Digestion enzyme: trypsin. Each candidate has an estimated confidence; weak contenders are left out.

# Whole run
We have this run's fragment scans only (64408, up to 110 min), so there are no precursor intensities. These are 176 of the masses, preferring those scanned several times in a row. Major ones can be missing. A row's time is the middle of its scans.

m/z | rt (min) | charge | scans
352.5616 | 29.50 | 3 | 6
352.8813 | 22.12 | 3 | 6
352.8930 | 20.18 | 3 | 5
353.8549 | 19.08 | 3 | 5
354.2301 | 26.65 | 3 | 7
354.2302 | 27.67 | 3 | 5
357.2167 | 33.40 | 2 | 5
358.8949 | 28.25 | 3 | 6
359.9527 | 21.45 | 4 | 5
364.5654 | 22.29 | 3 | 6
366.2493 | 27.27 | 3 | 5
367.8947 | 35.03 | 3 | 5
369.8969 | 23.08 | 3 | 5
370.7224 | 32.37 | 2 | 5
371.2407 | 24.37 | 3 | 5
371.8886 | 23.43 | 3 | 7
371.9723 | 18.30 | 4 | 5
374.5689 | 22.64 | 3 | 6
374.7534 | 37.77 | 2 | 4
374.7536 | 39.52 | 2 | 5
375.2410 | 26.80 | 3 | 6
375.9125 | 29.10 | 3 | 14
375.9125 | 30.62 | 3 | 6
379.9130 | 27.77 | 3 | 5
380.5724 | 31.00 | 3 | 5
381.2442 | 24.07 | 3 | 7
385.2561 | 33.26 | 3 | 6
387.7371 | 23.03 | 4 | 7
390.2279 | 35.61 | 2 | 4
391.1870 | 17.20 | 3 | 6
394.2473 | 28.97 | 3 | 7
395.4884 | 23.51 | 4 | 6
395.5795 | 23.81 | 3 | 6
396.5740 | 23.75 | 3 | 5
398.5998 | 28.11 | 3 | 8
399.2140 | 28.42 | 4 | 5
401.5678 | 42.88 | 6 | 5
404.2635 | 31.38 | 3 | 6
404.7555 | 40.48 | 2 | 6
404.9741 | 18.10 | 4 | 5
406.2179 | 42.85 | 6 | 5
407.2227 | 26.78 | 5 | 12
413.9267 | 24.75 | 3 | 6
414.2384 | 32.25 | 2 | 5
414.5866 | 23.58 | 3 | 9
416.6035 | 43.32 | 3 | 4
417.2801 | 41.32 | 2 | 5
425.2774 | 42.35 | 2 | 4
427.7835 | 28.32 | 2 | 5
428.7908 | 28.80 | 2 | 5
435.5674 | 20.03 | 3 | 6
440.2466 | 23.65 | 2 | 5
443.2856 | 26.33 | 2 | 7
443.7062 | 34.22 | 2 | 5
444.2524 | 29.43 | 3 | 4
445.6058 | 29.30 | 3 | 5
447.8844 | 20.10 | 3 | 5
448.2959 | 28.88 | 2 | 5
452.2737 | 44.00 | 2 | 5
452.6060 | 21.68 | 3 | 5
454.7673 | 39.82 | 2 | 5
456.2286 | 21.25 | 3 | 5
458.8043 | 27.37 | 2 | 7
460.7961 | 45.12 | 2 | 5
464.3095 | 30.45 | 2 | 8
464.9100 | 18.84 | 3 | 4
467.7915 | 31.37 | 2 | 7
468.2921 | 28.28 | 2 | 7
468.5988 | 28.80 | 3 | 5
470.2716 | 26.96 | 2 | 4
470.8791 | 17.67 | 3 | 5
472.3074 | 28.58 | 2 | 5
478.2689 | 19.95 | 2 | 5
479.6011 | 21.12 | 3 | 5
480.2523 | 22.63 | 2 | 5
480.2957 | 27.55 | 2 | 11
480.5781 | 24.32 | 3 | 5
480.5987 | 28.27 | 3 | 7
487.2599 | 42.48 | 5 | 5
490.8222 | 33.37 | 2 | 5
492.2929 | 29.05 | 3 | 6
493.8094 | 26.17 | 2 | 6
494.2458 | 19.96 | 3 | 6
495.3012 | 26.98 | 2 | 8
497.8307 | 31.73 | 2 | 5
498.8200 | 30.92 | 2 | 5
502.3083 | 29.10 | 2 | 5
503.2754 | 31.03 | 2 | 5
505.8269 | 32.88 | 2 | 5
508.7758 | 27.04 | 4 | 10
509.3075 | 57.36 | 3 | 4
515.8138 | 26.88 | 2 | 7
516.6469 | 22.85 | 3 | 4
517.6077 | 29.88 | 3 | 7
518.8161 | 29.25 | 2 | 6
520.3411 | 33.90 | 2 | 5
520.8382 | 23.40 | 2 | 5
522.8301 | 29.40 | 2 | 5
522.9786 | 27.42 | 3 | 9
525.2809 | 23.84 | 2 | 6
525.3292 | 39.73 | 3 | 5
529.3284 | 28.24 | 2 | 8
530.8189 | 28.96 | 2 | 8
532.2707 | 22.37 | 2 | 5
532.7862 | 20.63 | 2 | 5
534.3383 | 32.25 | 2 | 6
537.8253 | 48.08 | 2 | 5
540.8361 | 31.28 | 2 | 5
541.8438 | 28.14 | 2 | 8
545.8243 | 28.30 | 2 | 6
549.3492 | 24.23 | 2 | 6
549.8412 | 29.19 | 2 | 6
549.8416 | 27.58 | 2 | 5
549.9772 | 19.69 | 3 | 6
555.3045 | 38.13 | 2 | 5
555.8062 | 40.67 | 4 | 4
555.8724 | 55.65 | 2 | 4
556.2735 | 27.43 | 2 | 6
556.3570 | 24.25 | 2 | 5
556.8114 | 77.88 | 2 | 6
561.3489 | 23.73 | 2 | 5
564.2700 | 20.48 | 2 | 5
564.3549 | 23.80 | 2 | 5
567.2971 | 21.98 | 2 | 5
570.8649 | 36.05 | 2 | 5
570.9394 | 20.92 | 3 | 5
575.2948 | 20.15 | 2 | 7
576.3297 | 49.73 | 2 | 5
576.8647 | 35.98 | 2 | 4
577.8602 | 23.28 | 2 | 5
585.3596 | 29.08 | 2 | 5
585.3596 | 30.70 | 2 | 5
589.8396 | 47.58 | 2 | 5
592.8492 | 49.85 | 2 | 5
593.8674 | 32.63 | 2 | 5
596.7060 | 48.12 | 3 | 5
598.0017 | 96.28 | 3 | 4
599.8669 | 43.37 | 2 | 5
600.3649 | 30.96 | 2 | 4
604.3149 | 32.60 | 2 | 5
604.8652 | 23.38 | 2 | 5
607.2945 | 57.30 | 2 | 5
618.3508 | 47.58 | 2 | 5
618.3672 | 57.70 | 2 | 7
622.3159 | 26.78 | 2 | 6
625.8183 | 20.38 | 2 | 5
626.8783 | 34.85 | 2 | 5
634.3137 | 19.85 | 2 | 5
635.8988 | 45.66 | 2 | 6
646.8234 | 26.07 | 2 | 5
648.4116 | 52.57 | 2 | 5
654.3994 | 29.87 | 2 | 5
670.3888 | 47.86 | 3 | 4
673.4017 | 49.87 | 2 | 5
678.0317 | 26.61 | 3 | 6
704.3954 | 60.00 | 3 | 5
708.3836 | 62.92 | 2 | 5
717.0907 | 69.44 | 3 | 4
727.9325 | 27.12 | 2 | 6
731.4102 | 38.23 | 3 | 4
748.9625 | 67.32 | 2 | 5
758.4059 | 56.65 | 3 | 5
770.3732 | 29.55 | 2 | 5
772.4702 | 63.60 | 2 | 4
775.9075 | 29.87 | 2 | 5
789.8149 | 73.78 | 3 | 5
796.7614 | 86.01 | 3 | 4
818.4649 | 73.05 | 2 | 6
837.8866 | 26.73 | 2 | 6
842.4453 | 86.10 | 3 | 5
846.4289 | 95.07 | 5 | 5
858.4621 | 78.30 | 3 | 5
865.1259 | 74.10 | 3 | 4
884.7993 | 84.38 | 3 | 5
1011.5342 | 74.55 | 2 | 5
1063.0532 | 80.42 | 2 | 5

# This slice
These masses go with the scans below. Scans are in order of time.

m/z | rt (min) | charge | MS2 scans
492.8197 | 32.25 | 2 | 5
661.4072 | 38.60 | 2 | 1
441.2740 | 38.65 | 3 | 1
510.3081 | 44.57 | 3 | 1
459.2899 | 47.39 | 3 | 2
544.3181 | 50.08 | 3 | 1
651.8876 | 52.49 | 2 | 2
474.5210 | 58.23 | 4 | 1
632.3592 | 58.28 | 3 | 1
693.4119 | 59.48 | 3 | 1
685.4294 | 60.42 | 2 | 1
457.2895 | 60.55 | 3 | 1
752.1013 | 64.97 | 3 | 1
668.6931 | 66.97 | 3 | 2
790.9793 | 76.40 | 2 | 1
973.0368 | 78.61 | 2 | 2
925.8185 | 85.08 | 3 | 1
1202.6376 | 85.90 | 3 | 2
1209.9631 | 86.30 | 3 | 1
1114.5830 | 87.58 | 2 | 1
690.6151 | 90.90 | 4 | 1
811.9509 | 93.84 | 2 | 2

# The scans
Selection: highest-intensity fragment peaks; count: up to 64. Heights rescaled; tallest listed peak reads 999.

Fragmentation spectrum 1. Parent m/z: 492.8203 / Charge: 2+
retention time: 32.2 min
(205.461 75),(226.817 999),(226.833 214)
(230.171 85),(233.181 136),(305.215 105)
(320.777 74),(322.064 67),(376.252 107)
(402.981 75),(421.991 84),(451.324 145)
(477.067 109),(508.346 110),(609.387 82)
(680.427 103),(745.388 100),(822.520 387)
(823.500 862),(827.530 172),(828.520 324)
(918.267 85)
Candidate: none found

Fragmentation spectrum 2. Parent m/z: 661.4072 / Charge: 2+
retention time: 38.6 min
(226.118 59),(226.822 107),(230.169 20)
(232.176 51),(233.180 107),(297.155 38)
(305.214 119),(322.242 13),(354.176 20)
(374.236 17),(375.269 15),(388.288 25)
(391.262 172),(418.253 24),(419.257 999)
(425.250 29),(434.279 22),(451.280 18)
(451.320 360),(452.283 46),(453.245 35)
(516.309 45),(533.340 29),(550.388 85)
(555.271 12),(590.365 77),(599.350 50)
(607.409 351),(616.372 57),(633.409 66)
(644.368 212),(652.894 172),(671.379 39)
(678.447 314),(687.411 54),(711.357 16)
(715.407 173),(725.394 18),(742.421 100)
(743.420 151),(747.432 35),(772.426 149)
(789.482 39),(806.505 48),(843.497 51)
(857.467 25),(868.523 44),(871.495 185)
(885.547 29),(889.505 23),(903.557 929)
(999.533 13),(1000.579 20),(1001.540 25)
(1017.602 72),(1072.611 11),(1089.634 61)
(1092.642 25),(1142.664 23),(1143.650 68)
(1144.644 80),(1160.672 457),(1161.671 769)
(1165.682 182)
Candidate: [+304.2071]-NPQAGVK[+304.2071]
Match probability: 0.99
Fragment matches: int PQ 226.118, int PQA 297.155, whole tag 305.214, int PQAG 354.176, a1 391.262, b1 419.257, y1 451.320, y6^2 452.283, int PQAGV 453.245, b2 516.309, y2 550.388, y3 607.409, a3 616.372, b3 644.368, precursor-NH3^2 652.894, y4 678.447, a4 687.411, b4 715.407, b5 772.426, y5-NH3 789.482, y5 806.505, a6 843.497, b6 871.495, y6 903.557

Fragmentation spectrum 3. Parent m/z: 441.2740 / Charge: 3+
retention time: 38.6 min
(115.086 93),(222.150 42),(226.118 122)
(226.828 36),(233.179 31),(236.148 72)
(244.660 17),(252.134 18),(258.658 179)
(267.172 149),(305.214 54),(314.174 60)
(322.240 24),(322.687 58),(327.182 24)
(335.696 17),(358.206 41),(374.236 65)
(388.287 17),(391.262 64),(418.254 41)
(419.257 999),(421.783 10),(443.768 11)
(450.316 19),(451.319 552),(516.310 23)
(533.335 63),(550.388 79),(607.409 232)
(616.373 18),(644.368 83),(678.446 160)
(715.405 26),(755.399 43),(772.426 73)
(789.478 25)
Same neutral mass as scan 2, in a different charge state and at about the same time. The peaks in common include that scan's b2, b3, b4, b5, y1, y2, y3 and y4.
Candidate: [+304.2071]-NPQAGVK[+304.2071]
Match probability: 0.99
Fragment matches: int PQ 226.118, whole tag 305.214, a1 391.262, b1 419.257, y6-NH3^2 443.768, y1 451.319, b2 516.310, y2 550.388, y3 607.409, a3 616.373, b3 644.368, y4 678.446, b4 715.405, b5-NH3 755.399, b5 772.426, y5-NH3 789.478

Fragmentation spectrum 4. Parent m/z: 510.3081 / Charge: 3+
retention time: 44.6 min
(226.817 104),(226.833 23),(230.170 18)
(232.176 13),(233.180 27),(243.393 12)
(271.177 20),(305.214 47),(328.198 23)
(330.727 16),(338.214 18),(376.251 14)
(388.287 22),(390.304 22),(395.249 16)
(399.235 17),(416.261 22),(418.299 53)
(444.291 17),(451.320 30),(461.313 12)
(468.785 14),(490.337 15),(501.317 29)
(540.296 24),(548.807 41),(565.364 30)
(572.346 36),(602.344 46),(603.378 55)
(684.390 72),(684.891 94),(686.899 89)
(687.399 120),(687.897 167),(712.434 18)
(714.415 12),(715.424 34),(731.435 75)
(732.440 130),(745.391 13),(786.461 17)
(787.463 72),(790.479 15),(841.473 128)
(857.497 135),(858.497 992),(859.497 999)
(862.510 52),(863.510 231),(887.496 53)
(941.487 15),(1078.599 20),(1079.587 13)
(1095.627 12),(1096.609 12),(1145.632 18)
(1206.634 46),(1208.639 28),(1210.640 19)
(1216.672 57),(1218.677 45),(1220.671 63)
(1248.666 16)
Candidate: [+304.2071]-RQVEFNK[+304.2071]
Match probability: 0.85
Fragment matches: whole tag 305.214, y1 451.320, b1 461.313, y2 565.364, b2-NH3 572.346, y3 712.434, y4 841.473, b6 1078.599

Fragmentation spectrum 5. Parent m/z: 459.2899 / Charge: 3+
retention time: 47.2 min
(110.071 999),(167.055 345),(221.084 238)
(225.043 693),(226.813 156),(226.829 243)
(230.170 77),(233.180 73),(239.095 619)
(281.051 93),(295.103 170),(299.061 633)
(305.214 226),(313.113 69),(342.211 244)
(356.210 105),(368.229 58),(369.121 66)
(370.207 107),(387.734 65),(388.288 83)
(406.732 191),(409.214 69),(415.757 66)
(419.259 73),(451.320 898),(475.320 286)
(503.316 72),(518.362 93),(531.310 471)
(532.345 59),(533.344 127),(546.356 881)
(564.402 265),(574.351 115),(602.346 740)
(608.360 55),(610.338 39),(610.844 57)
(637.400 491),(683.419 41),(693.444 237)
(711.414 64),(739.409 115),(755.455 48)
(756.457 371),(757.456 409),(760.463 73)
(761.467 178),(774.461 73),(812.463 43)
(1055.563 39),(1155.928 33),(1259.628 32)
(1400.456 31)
Candidate: [+304.2071]-GLAHEIK[+304.2071]
Match probability: 0.95
Fragment matches: imm. H 110.071, whole tag 305.214, b4^2 342.211, b5^2 406.732, y4^2 415.757, y1 451.320, b2 475.320, a3 518.362, b3 546.356, y2 564.402, b4 683.419, y3 693.444, b5 812.463

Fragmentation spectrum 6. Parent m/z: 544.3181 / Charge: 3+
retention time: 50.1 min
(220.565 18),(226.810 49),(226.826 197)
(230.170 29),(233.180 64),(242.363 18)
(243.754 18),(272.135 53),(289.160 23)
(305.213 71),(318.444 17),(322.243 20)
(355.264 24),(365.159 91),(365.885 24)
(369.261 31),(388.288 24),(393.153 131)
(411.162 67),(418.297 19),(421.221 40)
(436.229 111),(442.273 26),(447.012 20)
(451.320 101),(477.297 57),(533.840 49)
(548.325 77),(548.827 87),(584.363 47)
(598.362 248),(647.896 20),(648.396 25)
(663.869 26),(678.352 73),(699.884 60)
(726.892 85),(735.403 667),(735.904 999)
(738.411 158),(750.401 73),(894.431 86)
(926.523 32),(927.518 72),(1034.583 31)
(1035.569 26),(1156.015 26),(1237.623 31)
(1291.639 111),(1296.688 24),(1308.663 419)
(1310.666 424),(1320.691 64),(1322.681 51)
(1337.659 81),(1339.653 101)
Candidate: [+304.2071]-K[+304.2071]SELEFNR
Match probability: 0.90
Fragment matches: y2-NH3 272.135, y2 289.160, whole tag 305.213, b1^2 369.261, y3 436.229, b3^2 477.297, b4^2 533.840, b5^2 598.362, y5 678.352, y7 894.431

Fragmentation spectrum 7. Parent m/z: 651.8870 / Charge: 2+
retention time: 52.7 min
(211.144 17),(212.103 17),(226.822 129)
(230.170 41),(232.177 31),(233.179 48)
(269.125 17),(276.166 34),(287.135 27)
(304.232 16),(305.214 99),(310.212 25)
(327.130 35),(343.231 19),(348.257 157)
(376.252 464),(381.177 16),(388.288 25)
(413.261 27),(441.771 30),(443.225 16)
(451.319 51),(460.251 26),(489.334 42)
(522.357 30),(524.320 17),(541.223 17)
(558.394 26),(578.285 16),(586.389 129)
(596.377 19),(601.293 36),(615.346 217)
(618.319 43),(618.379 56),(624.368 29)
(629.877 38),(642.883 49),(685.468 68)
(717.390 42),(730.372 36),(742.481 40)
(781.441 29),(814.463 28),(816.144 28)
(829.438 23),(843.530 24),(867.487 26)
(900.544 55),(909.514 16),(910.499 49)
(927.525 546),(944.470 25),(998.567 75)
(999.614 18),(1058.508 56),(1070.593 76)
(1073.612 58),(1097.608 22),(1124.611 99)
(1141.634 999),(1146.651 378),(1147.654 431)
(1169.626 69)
Candidate: [+304.2071]-APLVGTGVER
Match probability: 0.99
Fragment matches: y2-NH3 287.135, whole tag 305.214, int PLV 310.212, a1 348.257, b1 376.252, y4-NH3 443.225, y4 460.251, a3 558.394, b3 586.389, y6-NH3 601.293, y6 618.319, precursor-H2O^2 642.883, b4 685.468, y7 717.390, b5 742.481, b6 843.530, b7 900.544, y9-H2O 909.514, y9-NH3 910.499, y9 927.525, b8 999.614

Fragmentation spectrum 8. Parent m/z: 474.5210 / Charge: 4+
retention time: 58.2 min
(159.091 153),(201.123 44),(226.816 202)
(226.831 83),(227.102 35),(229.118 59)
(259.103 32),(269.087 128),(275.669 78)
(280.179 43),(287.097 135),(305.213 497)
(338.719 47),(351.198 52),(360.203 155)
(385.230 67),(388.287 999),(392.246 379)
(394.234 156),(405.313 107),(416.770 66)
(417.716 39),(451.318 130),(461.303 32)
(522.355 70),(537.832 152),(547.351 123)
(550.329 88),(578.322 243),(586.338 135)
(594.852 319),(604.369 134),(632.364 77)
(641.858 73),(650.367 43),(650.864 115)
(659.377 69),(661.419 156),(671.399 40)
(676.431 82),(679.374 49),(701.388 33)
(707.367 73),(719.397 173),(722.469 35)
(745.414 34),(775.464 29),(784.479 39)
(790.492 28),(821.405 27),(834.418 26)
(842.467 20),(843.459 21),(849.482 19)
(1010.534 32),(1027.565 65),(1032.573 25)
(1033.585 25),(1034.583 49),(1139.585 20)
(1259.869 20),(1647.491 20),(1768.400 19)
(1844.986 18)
Candidate: [+304.2071]-SWENELRPQK[+304.2071]
Match probability: 0.99
Fragment matches: imm. W 159.091, whole tag 305.213, y3^2 338.719, b1 392.246, y4^2 416.770, y1 451.318, y6^2 537.832, a2 550.329, b2 578.322, y7-NH3^2 586.338, y7^2 594.852, y8-H2O^2 650.367, y8-NH3^2 650.864, y8^2 659.377, y3 676.431, a3 679.374, b3 707.367, b4 821.405

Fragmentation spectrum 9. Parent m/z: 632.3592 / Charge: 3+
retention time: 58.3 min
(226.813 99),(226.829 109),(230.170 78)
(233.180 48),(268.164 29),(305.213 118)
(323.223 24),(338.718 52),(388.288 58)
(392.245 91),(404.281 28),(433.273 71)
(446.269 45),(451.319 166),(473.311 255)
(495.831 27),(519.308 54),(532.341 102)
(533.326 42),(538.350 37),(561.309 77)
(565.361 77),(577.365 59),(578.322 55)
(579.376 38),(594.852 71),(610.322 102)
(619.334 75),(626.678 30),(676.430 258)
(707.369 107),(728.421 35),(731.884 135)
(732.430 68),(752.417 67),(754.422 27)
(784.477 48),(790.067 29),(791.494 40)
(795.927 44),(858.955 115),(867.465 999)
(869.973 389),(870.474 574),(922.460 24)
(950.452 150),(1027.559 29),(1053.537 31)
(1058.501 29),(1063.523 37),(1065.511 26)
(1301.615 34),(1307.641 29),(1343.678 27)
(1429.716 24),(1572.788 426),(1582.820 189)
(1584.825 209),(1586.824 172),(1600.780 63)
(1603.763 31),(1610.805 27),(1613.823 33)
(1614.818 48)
The same neutral mass as scan 8, in a different charge state and at about the same time. The peaks in common include scan 8's b1, b2, b3, y1, y3, y3^2 and y7^2.
Candidate: [+304.2071]-SWENELRPQK[+304.2071]
Match probability: 0.99
Fragment matches: whole tag 305.213, y3^2 338.718, b1 392.245, y1 451.319, y5^2 473.311, b2 578.322, y2 579.376, y7^2 594.852, b7^2 610.322, precursor-NH3^3 626.678, y3 676.430, b3 707.369, y9^2 752.417, a5 922.460, b5 950.452

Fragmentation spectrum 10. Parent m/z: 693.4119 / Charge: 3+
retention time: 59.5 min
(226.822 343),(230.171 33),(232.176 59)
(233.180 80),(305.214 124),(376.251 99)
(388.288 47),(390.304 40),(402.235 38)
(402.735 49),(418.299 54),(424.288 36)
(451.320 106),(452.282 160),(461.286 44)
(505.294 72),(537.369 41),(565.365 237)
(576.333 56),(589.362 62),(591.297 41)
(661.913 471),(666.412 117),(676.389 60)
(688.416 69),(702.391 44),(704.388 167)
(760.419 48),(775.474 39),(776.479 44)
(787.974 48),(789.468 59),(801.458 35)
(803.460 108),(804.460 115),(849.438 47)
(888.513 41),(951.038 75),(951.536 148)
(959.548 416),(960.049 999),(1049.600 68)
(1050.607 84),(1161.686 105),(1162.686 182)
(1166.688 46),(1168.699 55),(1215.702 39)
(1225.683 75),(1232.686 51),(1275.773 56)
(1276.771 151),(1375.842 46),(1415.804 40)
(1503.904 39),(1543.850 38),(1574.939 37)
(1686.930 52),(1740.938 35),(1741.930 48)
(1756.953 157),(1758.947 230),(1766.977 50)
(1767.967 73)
Candidate: [+304.2071]-AEAQVIIEQANK[+304.2071]R
Match probability: 0.90
Fragment matches: whole tag 305.214, b1 376.251, b2 505.294, b3 576.333, b4 704.388, y4-NH3 775.474, b5 803.460, y6 1049.600, y6 isotope 1050.607, y7 1162.686, y8 1275.773

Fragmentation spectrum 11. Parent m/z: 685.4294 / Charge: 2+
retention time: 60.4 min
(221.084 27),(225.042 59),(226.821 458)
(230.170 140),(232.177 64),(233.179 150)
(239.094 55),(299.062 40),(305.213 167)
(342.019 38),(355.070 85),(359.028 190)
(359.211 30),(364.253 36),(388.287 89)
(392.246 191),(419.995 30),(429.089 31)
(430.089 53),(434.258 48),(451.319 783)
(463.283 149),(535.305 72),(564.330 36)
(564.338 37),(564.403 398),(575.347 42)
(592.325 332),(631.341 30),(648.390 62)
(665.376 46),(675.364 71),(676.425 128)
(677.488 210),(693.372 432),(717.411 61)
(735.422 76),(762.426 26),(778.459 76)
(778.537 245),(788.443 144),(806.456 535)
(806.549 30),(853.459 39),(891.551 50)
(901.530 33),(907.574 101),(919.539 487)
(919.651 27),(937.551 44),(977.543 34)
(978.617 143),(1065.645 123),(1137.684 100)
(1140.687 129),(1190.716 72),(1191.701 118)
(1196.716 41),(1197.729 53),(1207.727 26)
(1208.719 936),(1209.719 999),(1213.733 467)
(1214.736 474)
Candidate: [+304.2071]-SAETLLK[+304.2071]
Match probability: 0.99
Fragment matches: whole tag 305.213, a1 364.253, b1 392.246, y1 451.319, b2 463.283, a3 564.330, y2 564.403, b3 592.325, a4 665.376, b4-H2O 675.364, precursor-H2O^2 676.425, y3 677.488, b4 693.372, a5 778.459, y4 778.537, b5-H2O 788.443, b5 806.456, a6 891.551, b6-H2O 901.530, y5 907.574, b6 919.539, y6 978.617

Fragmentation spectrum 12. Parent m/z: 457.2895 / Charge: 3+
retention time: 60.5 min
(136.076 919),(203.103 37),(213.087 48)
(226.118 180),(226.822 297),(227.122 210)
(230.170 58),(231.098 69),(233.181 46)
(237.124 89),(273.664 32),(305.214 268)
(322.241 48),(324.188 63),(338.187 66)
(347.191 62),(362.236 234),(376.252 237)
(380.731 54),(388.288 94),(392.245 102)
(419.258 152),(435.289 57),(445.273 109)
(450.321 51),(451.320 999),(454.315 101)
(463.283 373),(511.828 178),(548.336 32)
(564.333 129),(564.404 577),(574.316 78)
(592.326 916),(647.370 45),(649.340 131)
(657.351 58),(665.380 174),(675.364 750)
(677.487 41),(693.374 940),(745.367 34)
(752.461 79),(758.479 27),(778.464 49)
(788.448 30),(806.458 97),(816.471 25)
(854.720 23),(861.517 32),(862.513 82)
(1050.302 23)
The same neutral mass as scan 11, at another charge and at about the same time. The peaks in common include that scan's b1, b2, b3, b4, b5, y1, y2 and y3.
Candidate: [+304.2071]-SAETLLK[+304.2071]
Match probability: 0.99
Fragment matches: int ET-CO 203.103, int ET-H2O 213.087, int ET 231.098, whole tag 305.214, b1 392.245, a2 435.289, b2-H2O 445.273, y1 451.320, b2 463.283, a3 564.333, y2 564.404, b3-H2O 574.316, b3 592.326, a4 665.380, b4-H2O 675.364, y3 677.487, b4 693.374, a5 778.464, b5-H2O 788.448, b5 806.458

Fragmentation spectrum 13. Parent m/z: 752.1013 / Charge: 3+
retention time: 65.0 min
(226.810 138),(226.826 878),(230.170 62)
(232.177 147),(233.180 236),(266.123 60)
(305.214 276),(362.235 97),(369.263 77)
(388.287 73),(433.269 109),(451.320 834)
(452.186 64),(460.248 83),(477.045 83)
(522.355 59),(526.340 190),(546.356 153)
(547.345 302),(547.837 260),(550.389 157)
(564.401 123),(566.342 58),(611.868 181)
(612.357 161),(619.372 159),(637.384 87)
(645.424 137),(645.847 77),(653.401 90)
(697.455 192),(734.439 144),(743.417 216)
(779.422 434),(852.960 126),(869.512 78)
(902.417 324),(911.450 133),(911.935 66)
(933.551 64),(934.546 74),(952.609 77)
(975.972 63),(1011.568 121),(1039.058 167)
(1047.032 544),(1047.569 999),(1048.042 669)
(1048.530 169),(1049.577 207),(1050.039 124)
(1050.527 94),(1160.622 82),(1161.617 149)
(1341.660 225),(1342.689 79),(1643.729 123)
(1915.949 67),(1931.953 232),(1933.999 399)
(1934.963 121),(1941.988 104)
Candidate: [+304.2071]-K[+304.2071]QIDEYGN[+0.9840]FVK[+304.2071]
Match probability: 0.95
Fragment matches: whole tag 305.214, b1^2 369.263, y1 451.320, b4^2 547.345, y2 550.389, b5^2 611.868, y3 697.455, b8^2 779.422, b9^2 852.960, y5 869.512, y7 1161.617

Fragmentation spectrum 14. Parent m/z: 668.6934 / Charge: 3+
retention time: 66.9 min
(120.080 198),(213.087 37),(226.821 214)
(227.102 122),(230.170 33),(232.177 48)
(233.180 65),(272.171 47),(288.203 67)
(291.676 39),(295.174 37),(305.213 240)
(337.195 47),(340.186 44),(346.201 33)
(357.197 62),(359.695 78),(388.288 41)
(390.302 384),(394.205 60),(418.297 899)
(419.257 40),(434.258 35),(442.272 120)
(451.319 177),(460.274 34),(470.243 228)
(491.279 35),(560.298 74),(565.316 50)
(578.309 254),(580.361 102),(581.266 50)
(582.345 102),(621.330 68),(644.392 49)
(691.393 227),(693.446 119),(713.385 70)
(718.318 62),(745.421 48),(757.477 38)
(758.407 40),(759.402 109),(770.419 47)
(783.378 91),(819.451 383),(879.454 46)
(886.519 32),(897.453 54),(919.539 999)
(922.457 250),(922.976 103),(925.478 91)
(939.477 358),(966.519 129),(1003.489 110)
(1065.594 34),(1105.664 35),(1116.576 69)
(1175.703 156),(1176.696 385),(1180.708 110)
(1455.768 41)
Candidate: [+304.2071]-EGSLQFVPEMPGRPR
Match probability: 0.99
Fragment matches: imm. F 120.080, y2 272.171, y5^2 291.676, whole tag 305.213, y6^2 357.197, b1 434.258, y8^2 470.243, b2 491.279, b3-H2O 560.298, y5-NH3 565.316, b3 578.309, y5 582.345, b4 691.393, y6 713.385, b5 819.451, y8-NH3 922.457, y8 939.477, b6 966.519, b7 1065.594

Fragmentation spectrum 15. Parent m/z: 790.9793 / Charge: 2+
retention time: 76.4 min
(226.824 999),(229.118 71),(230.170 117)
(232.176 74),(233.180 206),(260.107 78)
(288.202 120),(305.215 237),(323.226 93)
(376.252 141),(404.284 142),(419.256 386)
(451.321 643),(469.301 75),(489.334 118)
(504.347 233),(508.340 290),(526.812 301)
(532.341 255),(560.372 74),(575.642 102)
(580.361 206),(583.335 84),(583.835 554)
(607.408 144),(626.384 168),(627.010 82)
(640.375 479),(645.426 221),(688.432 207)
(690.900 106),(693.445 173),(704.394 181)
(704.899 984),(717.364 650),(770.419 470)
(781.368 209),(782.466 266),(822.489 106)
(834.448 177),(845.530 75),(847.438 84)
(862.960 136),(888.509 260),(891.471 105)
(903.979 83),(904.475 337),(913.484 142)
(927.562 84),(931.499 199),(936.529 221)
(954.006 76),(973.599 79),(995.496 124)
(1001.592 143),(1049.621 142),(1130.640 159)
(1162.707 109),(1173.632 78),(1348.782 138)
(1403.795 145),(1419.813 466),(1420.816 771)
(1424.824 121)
Candidate: [+304.2071]-NILNELQ[+0.9840]K[+304.2071]
Match probability: 0.99
Fragment matches: whole tag 305.215, b1 419.256, y1 451.321, a2 504.347, b2 532.341, y2 580.361, b3 645.426, y3 693.445, precursor-NH3^2 782.466, y4 822.489, b5 888.509, y5 936.529, a6 973.599, b6 1001.592, y6 1049.621, b7 1130.640, y7 1162.707

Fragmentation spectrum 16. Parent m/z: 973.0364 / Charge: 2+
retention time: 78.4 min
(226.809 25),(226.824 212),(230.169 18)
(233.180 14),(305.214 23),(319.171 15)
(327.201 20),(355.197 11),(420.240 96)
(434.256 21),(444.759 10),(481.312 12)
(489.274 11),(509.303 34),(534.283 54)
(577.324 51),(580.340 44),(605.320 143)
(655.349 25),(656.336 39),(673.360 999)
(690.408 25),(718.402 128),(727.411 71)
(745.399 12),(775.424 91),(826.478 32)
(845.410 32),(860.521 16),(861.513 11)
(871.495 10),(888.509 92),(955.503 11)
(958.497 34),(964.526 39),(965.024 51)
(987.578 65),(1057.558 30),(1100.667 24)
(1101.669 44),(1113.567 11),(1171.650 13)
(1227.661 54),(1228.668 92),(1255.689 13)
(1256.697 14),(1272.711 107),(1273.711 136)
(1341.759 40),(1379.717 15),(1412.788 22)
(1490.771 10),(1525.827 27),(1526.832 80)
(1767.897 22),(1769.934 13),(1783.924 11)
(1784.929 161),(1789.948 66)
Candidate: [+304.2071]-DNAIGIVLGDPSGISGR
Match probability: 0.99
Fragment matches: whole tag 305.214, y3 319.171, int PSGI 355.197, b1 420.240, y5 489.274, b2 534.283, a3 577.324, b3 605.320, y7-H2O 655.349, y7-NH3 656.336, y7 673.360, a4 690.408, b4 718.402, b5 775.424, y9 845.410, b6 888.509, y10 958.497, precursor-NH3^2 964.526, precursor-NH3^2 isotope 965.024, b7 987.578, y11 1057.558, b8 1100.667, y13 1227.661, b10-NH3 1255.689, b10-NH3 isotope 1256.697, b10 1272.711, b10 isotope 1273.711, y16 1525.827

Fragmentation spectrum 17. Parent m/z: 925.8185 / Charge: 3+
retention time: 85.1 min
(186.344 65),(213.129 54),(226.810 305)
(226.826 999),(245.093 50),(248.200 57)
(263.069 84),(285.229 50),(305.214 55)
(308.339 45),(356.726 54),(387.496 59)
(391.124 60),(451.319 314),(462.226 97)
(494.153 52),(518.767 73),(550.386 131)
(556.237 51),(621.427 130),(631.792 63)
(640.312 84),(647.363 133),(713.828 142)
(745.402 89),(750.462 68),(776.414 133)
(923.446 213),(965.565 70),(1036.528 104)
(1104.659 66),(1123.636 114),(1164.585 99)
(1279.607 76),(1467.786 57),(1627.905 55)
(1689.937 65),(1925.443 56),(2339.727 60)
Candidate: [+304.2071]-AGDVEM[+15.9949]LQDM[+15.9949]ILSATNEAVK[+304.2071]
Match probability: 0.99
Fragment matches: whole tag 305.214, int QDM[+15.9949] 391.124, y1 451.319, y2 550.386, y3 621.427, b4 647.363, y4 750.462, b5 776.414, b6 923.446, y6 965.565, b7 1036.528, y8 1123.636, b8 1164.585, b9 1279.607

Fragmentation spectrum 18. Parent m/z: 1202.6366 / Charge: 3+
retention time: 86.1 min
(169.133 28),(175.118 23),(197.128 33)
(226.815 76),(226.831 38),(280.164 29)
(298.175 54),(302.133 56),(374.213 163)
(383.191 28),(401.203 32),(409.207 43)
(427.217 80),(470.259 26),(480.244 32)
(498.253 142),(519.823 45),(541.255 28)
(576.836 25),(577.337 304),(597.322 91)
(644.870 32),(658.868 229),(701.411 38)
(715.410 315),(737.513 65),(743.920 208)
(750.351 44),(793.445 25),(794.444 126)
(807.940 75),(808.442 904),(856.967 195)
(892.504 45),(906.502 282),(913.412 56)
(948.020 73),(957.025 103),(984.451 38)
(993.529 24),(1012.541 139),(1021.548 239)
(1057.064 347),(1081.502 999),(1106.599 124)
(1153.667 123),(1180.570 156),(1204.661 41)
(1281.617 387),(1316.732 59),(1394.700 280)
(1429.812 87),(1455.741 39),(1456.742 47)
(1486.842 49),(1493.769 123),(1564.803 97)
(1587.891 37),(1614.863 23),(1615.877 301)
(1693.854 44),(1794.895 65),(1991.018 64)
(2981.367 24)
Candidate: [+304.2071]-K[+304.2071]TAEDYLGEPVTEAVITVPAYFNDAQR
Match probability: 0.99
Fragment matches: int PV-CO 169.133, y1 175.118, int PV 197.128, int PVT-H2O 280.164, int PVT 298.175, int TAE 302.133, y3 374.213, int GEPV 383.191, int VTEA 401.203, int EPVT 427.217, int PVTEA 498.253, b4^2 519.823, y9^2 541.255, b5^2 577.337, int PVTEAV 597.322, b6^2 658.868, b7^2 715.410, b1 737.513, b8^2 743.920, y6 750.351, b9^2 808.442, b10^2 856.967, b11^2 906.502, y7 913.412, b12-H2O^2 948.020, b12^2 957.025, y8 984.451, b13-H2O^2 1012.541, b13^2 1021.548, b14^2 1057.064, y9 1081.502, b15^2 1106.599, b5 1153.667, y10 1180.570, b17-H2O^2 1204.661, y11 1281.617, b6 1316.732, y12 1394.700, b7 1429.812, b8 1486.842, y13 1493.769, y14 1564.803, a9 1587.891, b9 1615.877, y15 1693.854, y16 1794.895, y18 1991.018

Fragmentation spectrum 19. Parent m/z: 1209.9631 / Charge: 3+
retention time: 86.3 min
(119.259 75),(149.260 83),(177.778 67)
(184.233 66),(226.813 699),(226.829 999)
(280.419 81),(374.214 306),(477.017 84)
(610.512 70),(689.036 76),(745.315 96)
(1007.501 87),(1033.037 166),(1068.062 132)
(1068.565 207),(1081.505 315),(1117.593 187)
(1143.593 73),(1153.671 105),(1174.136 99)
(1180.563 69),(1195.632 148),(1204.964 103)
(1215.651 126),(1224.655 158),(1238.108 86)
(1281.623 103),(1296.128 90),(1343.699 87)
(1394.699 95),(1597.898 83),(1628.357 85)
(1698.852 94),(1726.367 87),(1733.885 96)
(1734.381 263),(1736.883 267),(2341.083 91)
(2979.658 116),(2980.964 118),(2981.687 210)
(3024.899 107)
Candidate: [+304.2071]-K[+304.2071]TAEDYLGEPVTEAVITVPAYFNDAQR with a sodium ion in place of a proton (+21.982 Da) (unlocalised)
Match probability: 0.40
Fragment matches: y3 374.214, b14^2 1068.062, b14^2 isotope 1068.565, y9 1081.505, b15^2 1117.593, b5 1153.671, b16^2 1174.136, y10 1180.563, b17-H2O^2 1215.651, b17^2 1224.655, y22^2 1238.108, y11 1281.623, y12 1394.699

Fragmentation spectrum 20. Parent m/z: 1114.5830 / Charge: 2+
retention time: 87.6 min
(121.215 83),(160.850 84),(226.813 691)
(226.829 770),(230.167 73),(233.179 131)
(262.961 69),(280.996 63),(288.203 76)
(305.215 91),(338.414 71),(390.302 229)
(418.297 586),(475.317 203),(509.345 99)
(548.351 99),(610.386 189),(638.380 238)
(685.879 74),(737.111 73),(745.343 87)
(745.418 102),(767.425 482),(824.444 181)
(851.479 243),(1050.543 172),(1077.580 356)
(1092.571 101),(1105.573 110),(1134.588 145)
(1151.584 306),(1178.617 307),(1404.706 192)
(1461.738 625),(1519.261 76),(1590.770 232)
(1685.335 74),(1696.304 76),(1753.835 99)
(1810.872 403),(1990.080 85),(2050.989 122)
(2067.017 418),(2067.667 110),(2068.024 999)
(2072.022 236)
Candidate: [+304.2071]-LGYEGPETPEAMTLFIR
Match probability: 0.99
Fragment matches: y2 288.203, whole tag 305.215, a1 390.302, b1 418.297, b2 475.317, y4 548.351, a3 610.386, b3 638.380, b4 767.425, b5 824.444, y7 851.479, b7 1050.543, y9 1077.580, precursor-H2O^2 1105.573, b8 1151.584, y10 1178.617, y12 1404.706, y13 1461.738, y14 1590.770, y15 1753.835, y16 1810.872

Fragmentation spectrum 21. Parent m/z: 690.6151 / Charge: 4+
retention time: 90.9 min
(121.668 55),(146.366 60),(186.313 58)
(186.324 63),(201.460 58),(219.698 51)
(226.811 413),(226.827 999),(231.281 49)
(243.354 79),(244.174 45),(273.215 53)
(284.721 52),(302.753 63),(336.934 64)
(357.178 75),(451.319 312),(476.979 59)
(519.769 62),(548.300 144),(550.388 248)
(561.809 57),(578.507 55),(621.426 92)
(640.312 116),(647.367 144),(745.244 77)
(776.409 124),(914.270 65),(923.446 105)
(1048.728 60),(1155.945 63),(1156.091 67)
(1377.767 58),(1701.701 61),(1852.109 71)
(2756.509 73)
Against scan 17, the neutral mass is about 16.00 Da lighter. Shared peaks include scan 17's b4, b5, b6, y1, y2 and y3.
Candidate: [+304.2071]-AGDVEM[+15.9949]LQDMILSATNEAVK[+304.2071]
Match probability: 0.90
Fragment matches: int LQD 357.178, y1 451.319, b3 548.300, y2 550.388, y3 621.426, b4 647.367, b5 776.409, b6 923.446

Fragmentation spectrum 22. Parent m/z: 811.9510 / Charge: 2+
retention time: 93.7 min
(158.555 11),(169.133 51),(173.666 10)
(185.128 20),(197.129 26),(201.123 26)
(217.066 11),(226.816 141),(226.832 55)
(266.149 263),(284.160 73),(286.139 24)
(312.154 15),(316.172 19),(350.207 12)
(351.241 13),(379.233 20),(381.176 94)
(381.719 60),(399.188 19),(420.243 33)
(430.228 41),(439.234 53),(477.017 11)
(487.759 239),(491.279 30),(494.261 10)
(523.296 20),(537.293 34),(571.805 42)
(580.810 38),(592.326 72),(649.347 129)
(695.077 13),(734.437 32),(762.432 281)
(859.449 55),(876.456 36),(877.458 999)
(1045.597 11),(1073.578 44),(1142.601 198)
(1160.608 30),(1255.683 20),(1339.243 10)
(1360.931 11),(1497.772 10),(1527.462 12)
Candidate: [+304.2071]-DATGIDPVSLIAF
Match probability: 0.99
Fragment matches: int PV-CO 169.133, int IA 185.128, int PV 197.129, int SL 201.123, int PVS-H2O 266.149, int PVS 284.160, int GID 286.139, int DPV 312.154, y3 350.207, int DPVS 399.188, b1 420.243, b2 491.279, b3 592.326, b4 649.347, a5 734.437, b5 762.432, b6-H2O 859.449, b6 877.458, b8 1073.578, b9-H2O 1142.601, b9 1160.608, b10-H2O 1255.683

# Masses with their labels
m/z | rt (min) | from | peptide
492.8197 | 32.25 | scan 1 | no label
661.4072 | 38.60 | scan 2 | [+304.2071]-NPQAGVK[+304.2071]
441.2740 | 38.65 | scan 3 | [+304.2071]-NPQAGVK[+304.2071]
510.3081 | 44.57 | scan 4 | [+304.2071]-RQVEFNK[+304.2071]
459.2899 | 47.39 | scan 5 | [+304.2071]-GLAHEIK[+304.2071]
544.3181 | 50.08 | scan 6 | [+304.2071]-K[+304.2071]SELEFNR
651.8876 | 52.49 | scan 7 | [+304.2071]-APLVGTGVER
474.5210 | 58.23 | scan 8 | [+304.2071]-SWENELRPQK[+304.2071]
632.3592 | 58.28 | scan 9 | [+304.2071]-SWENELRPQK[+304.2071]
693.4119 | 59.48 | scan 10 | [+304.2071]-AEAQVIIEQANK[+304.2071]R
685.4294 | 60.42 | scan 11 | [+304.2071]-SAETLLK[+304.2071]
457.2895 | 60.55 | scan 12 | [+304.2071]-SAETLLK[+304.2071]
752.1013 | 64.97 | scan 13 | [+304.2071]-K[+304.2071]QIDEYGN[+0.9840]FVK[+304.2071]
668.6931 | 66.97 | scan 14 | [+304.2071]-EGSLQFVPEMPGRPR
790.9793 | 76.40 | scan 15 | [+304.2071]-NILNELQ[+0.9840]K[+304.2071]
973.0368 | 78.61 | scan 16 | [+304.2071]-DNAIGIVLGDPSGISGR
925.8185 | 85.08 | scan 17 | [+304.2071]-AGDVEM[+15.9949]LQDM[+15.9949]ILSATNEAVK[+304.2071]
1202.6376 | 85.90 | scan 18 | [+304.2071]-K[+304.2071]TAEDYLGEPVTEAVITVPAYFNDAQR
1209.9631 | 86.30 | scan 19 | [+304.2071]-K[+304.2071]TAEDYLGEPVTEAVITVPAYFNDAQR with a sodium ion in place of a proton (+21.982 Da); the site is not settled (only a guess)
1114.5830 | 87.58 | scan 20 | [+304.2071]-LGYEGPETPEAMTLFIR
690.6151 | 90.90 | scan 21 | [+304.2071]-AGDVEM[+15.9949]LQDMILSATNEAVK[+304.2071]
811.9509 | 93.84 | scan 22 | [+304.2071]-DATGIDPVSLIAF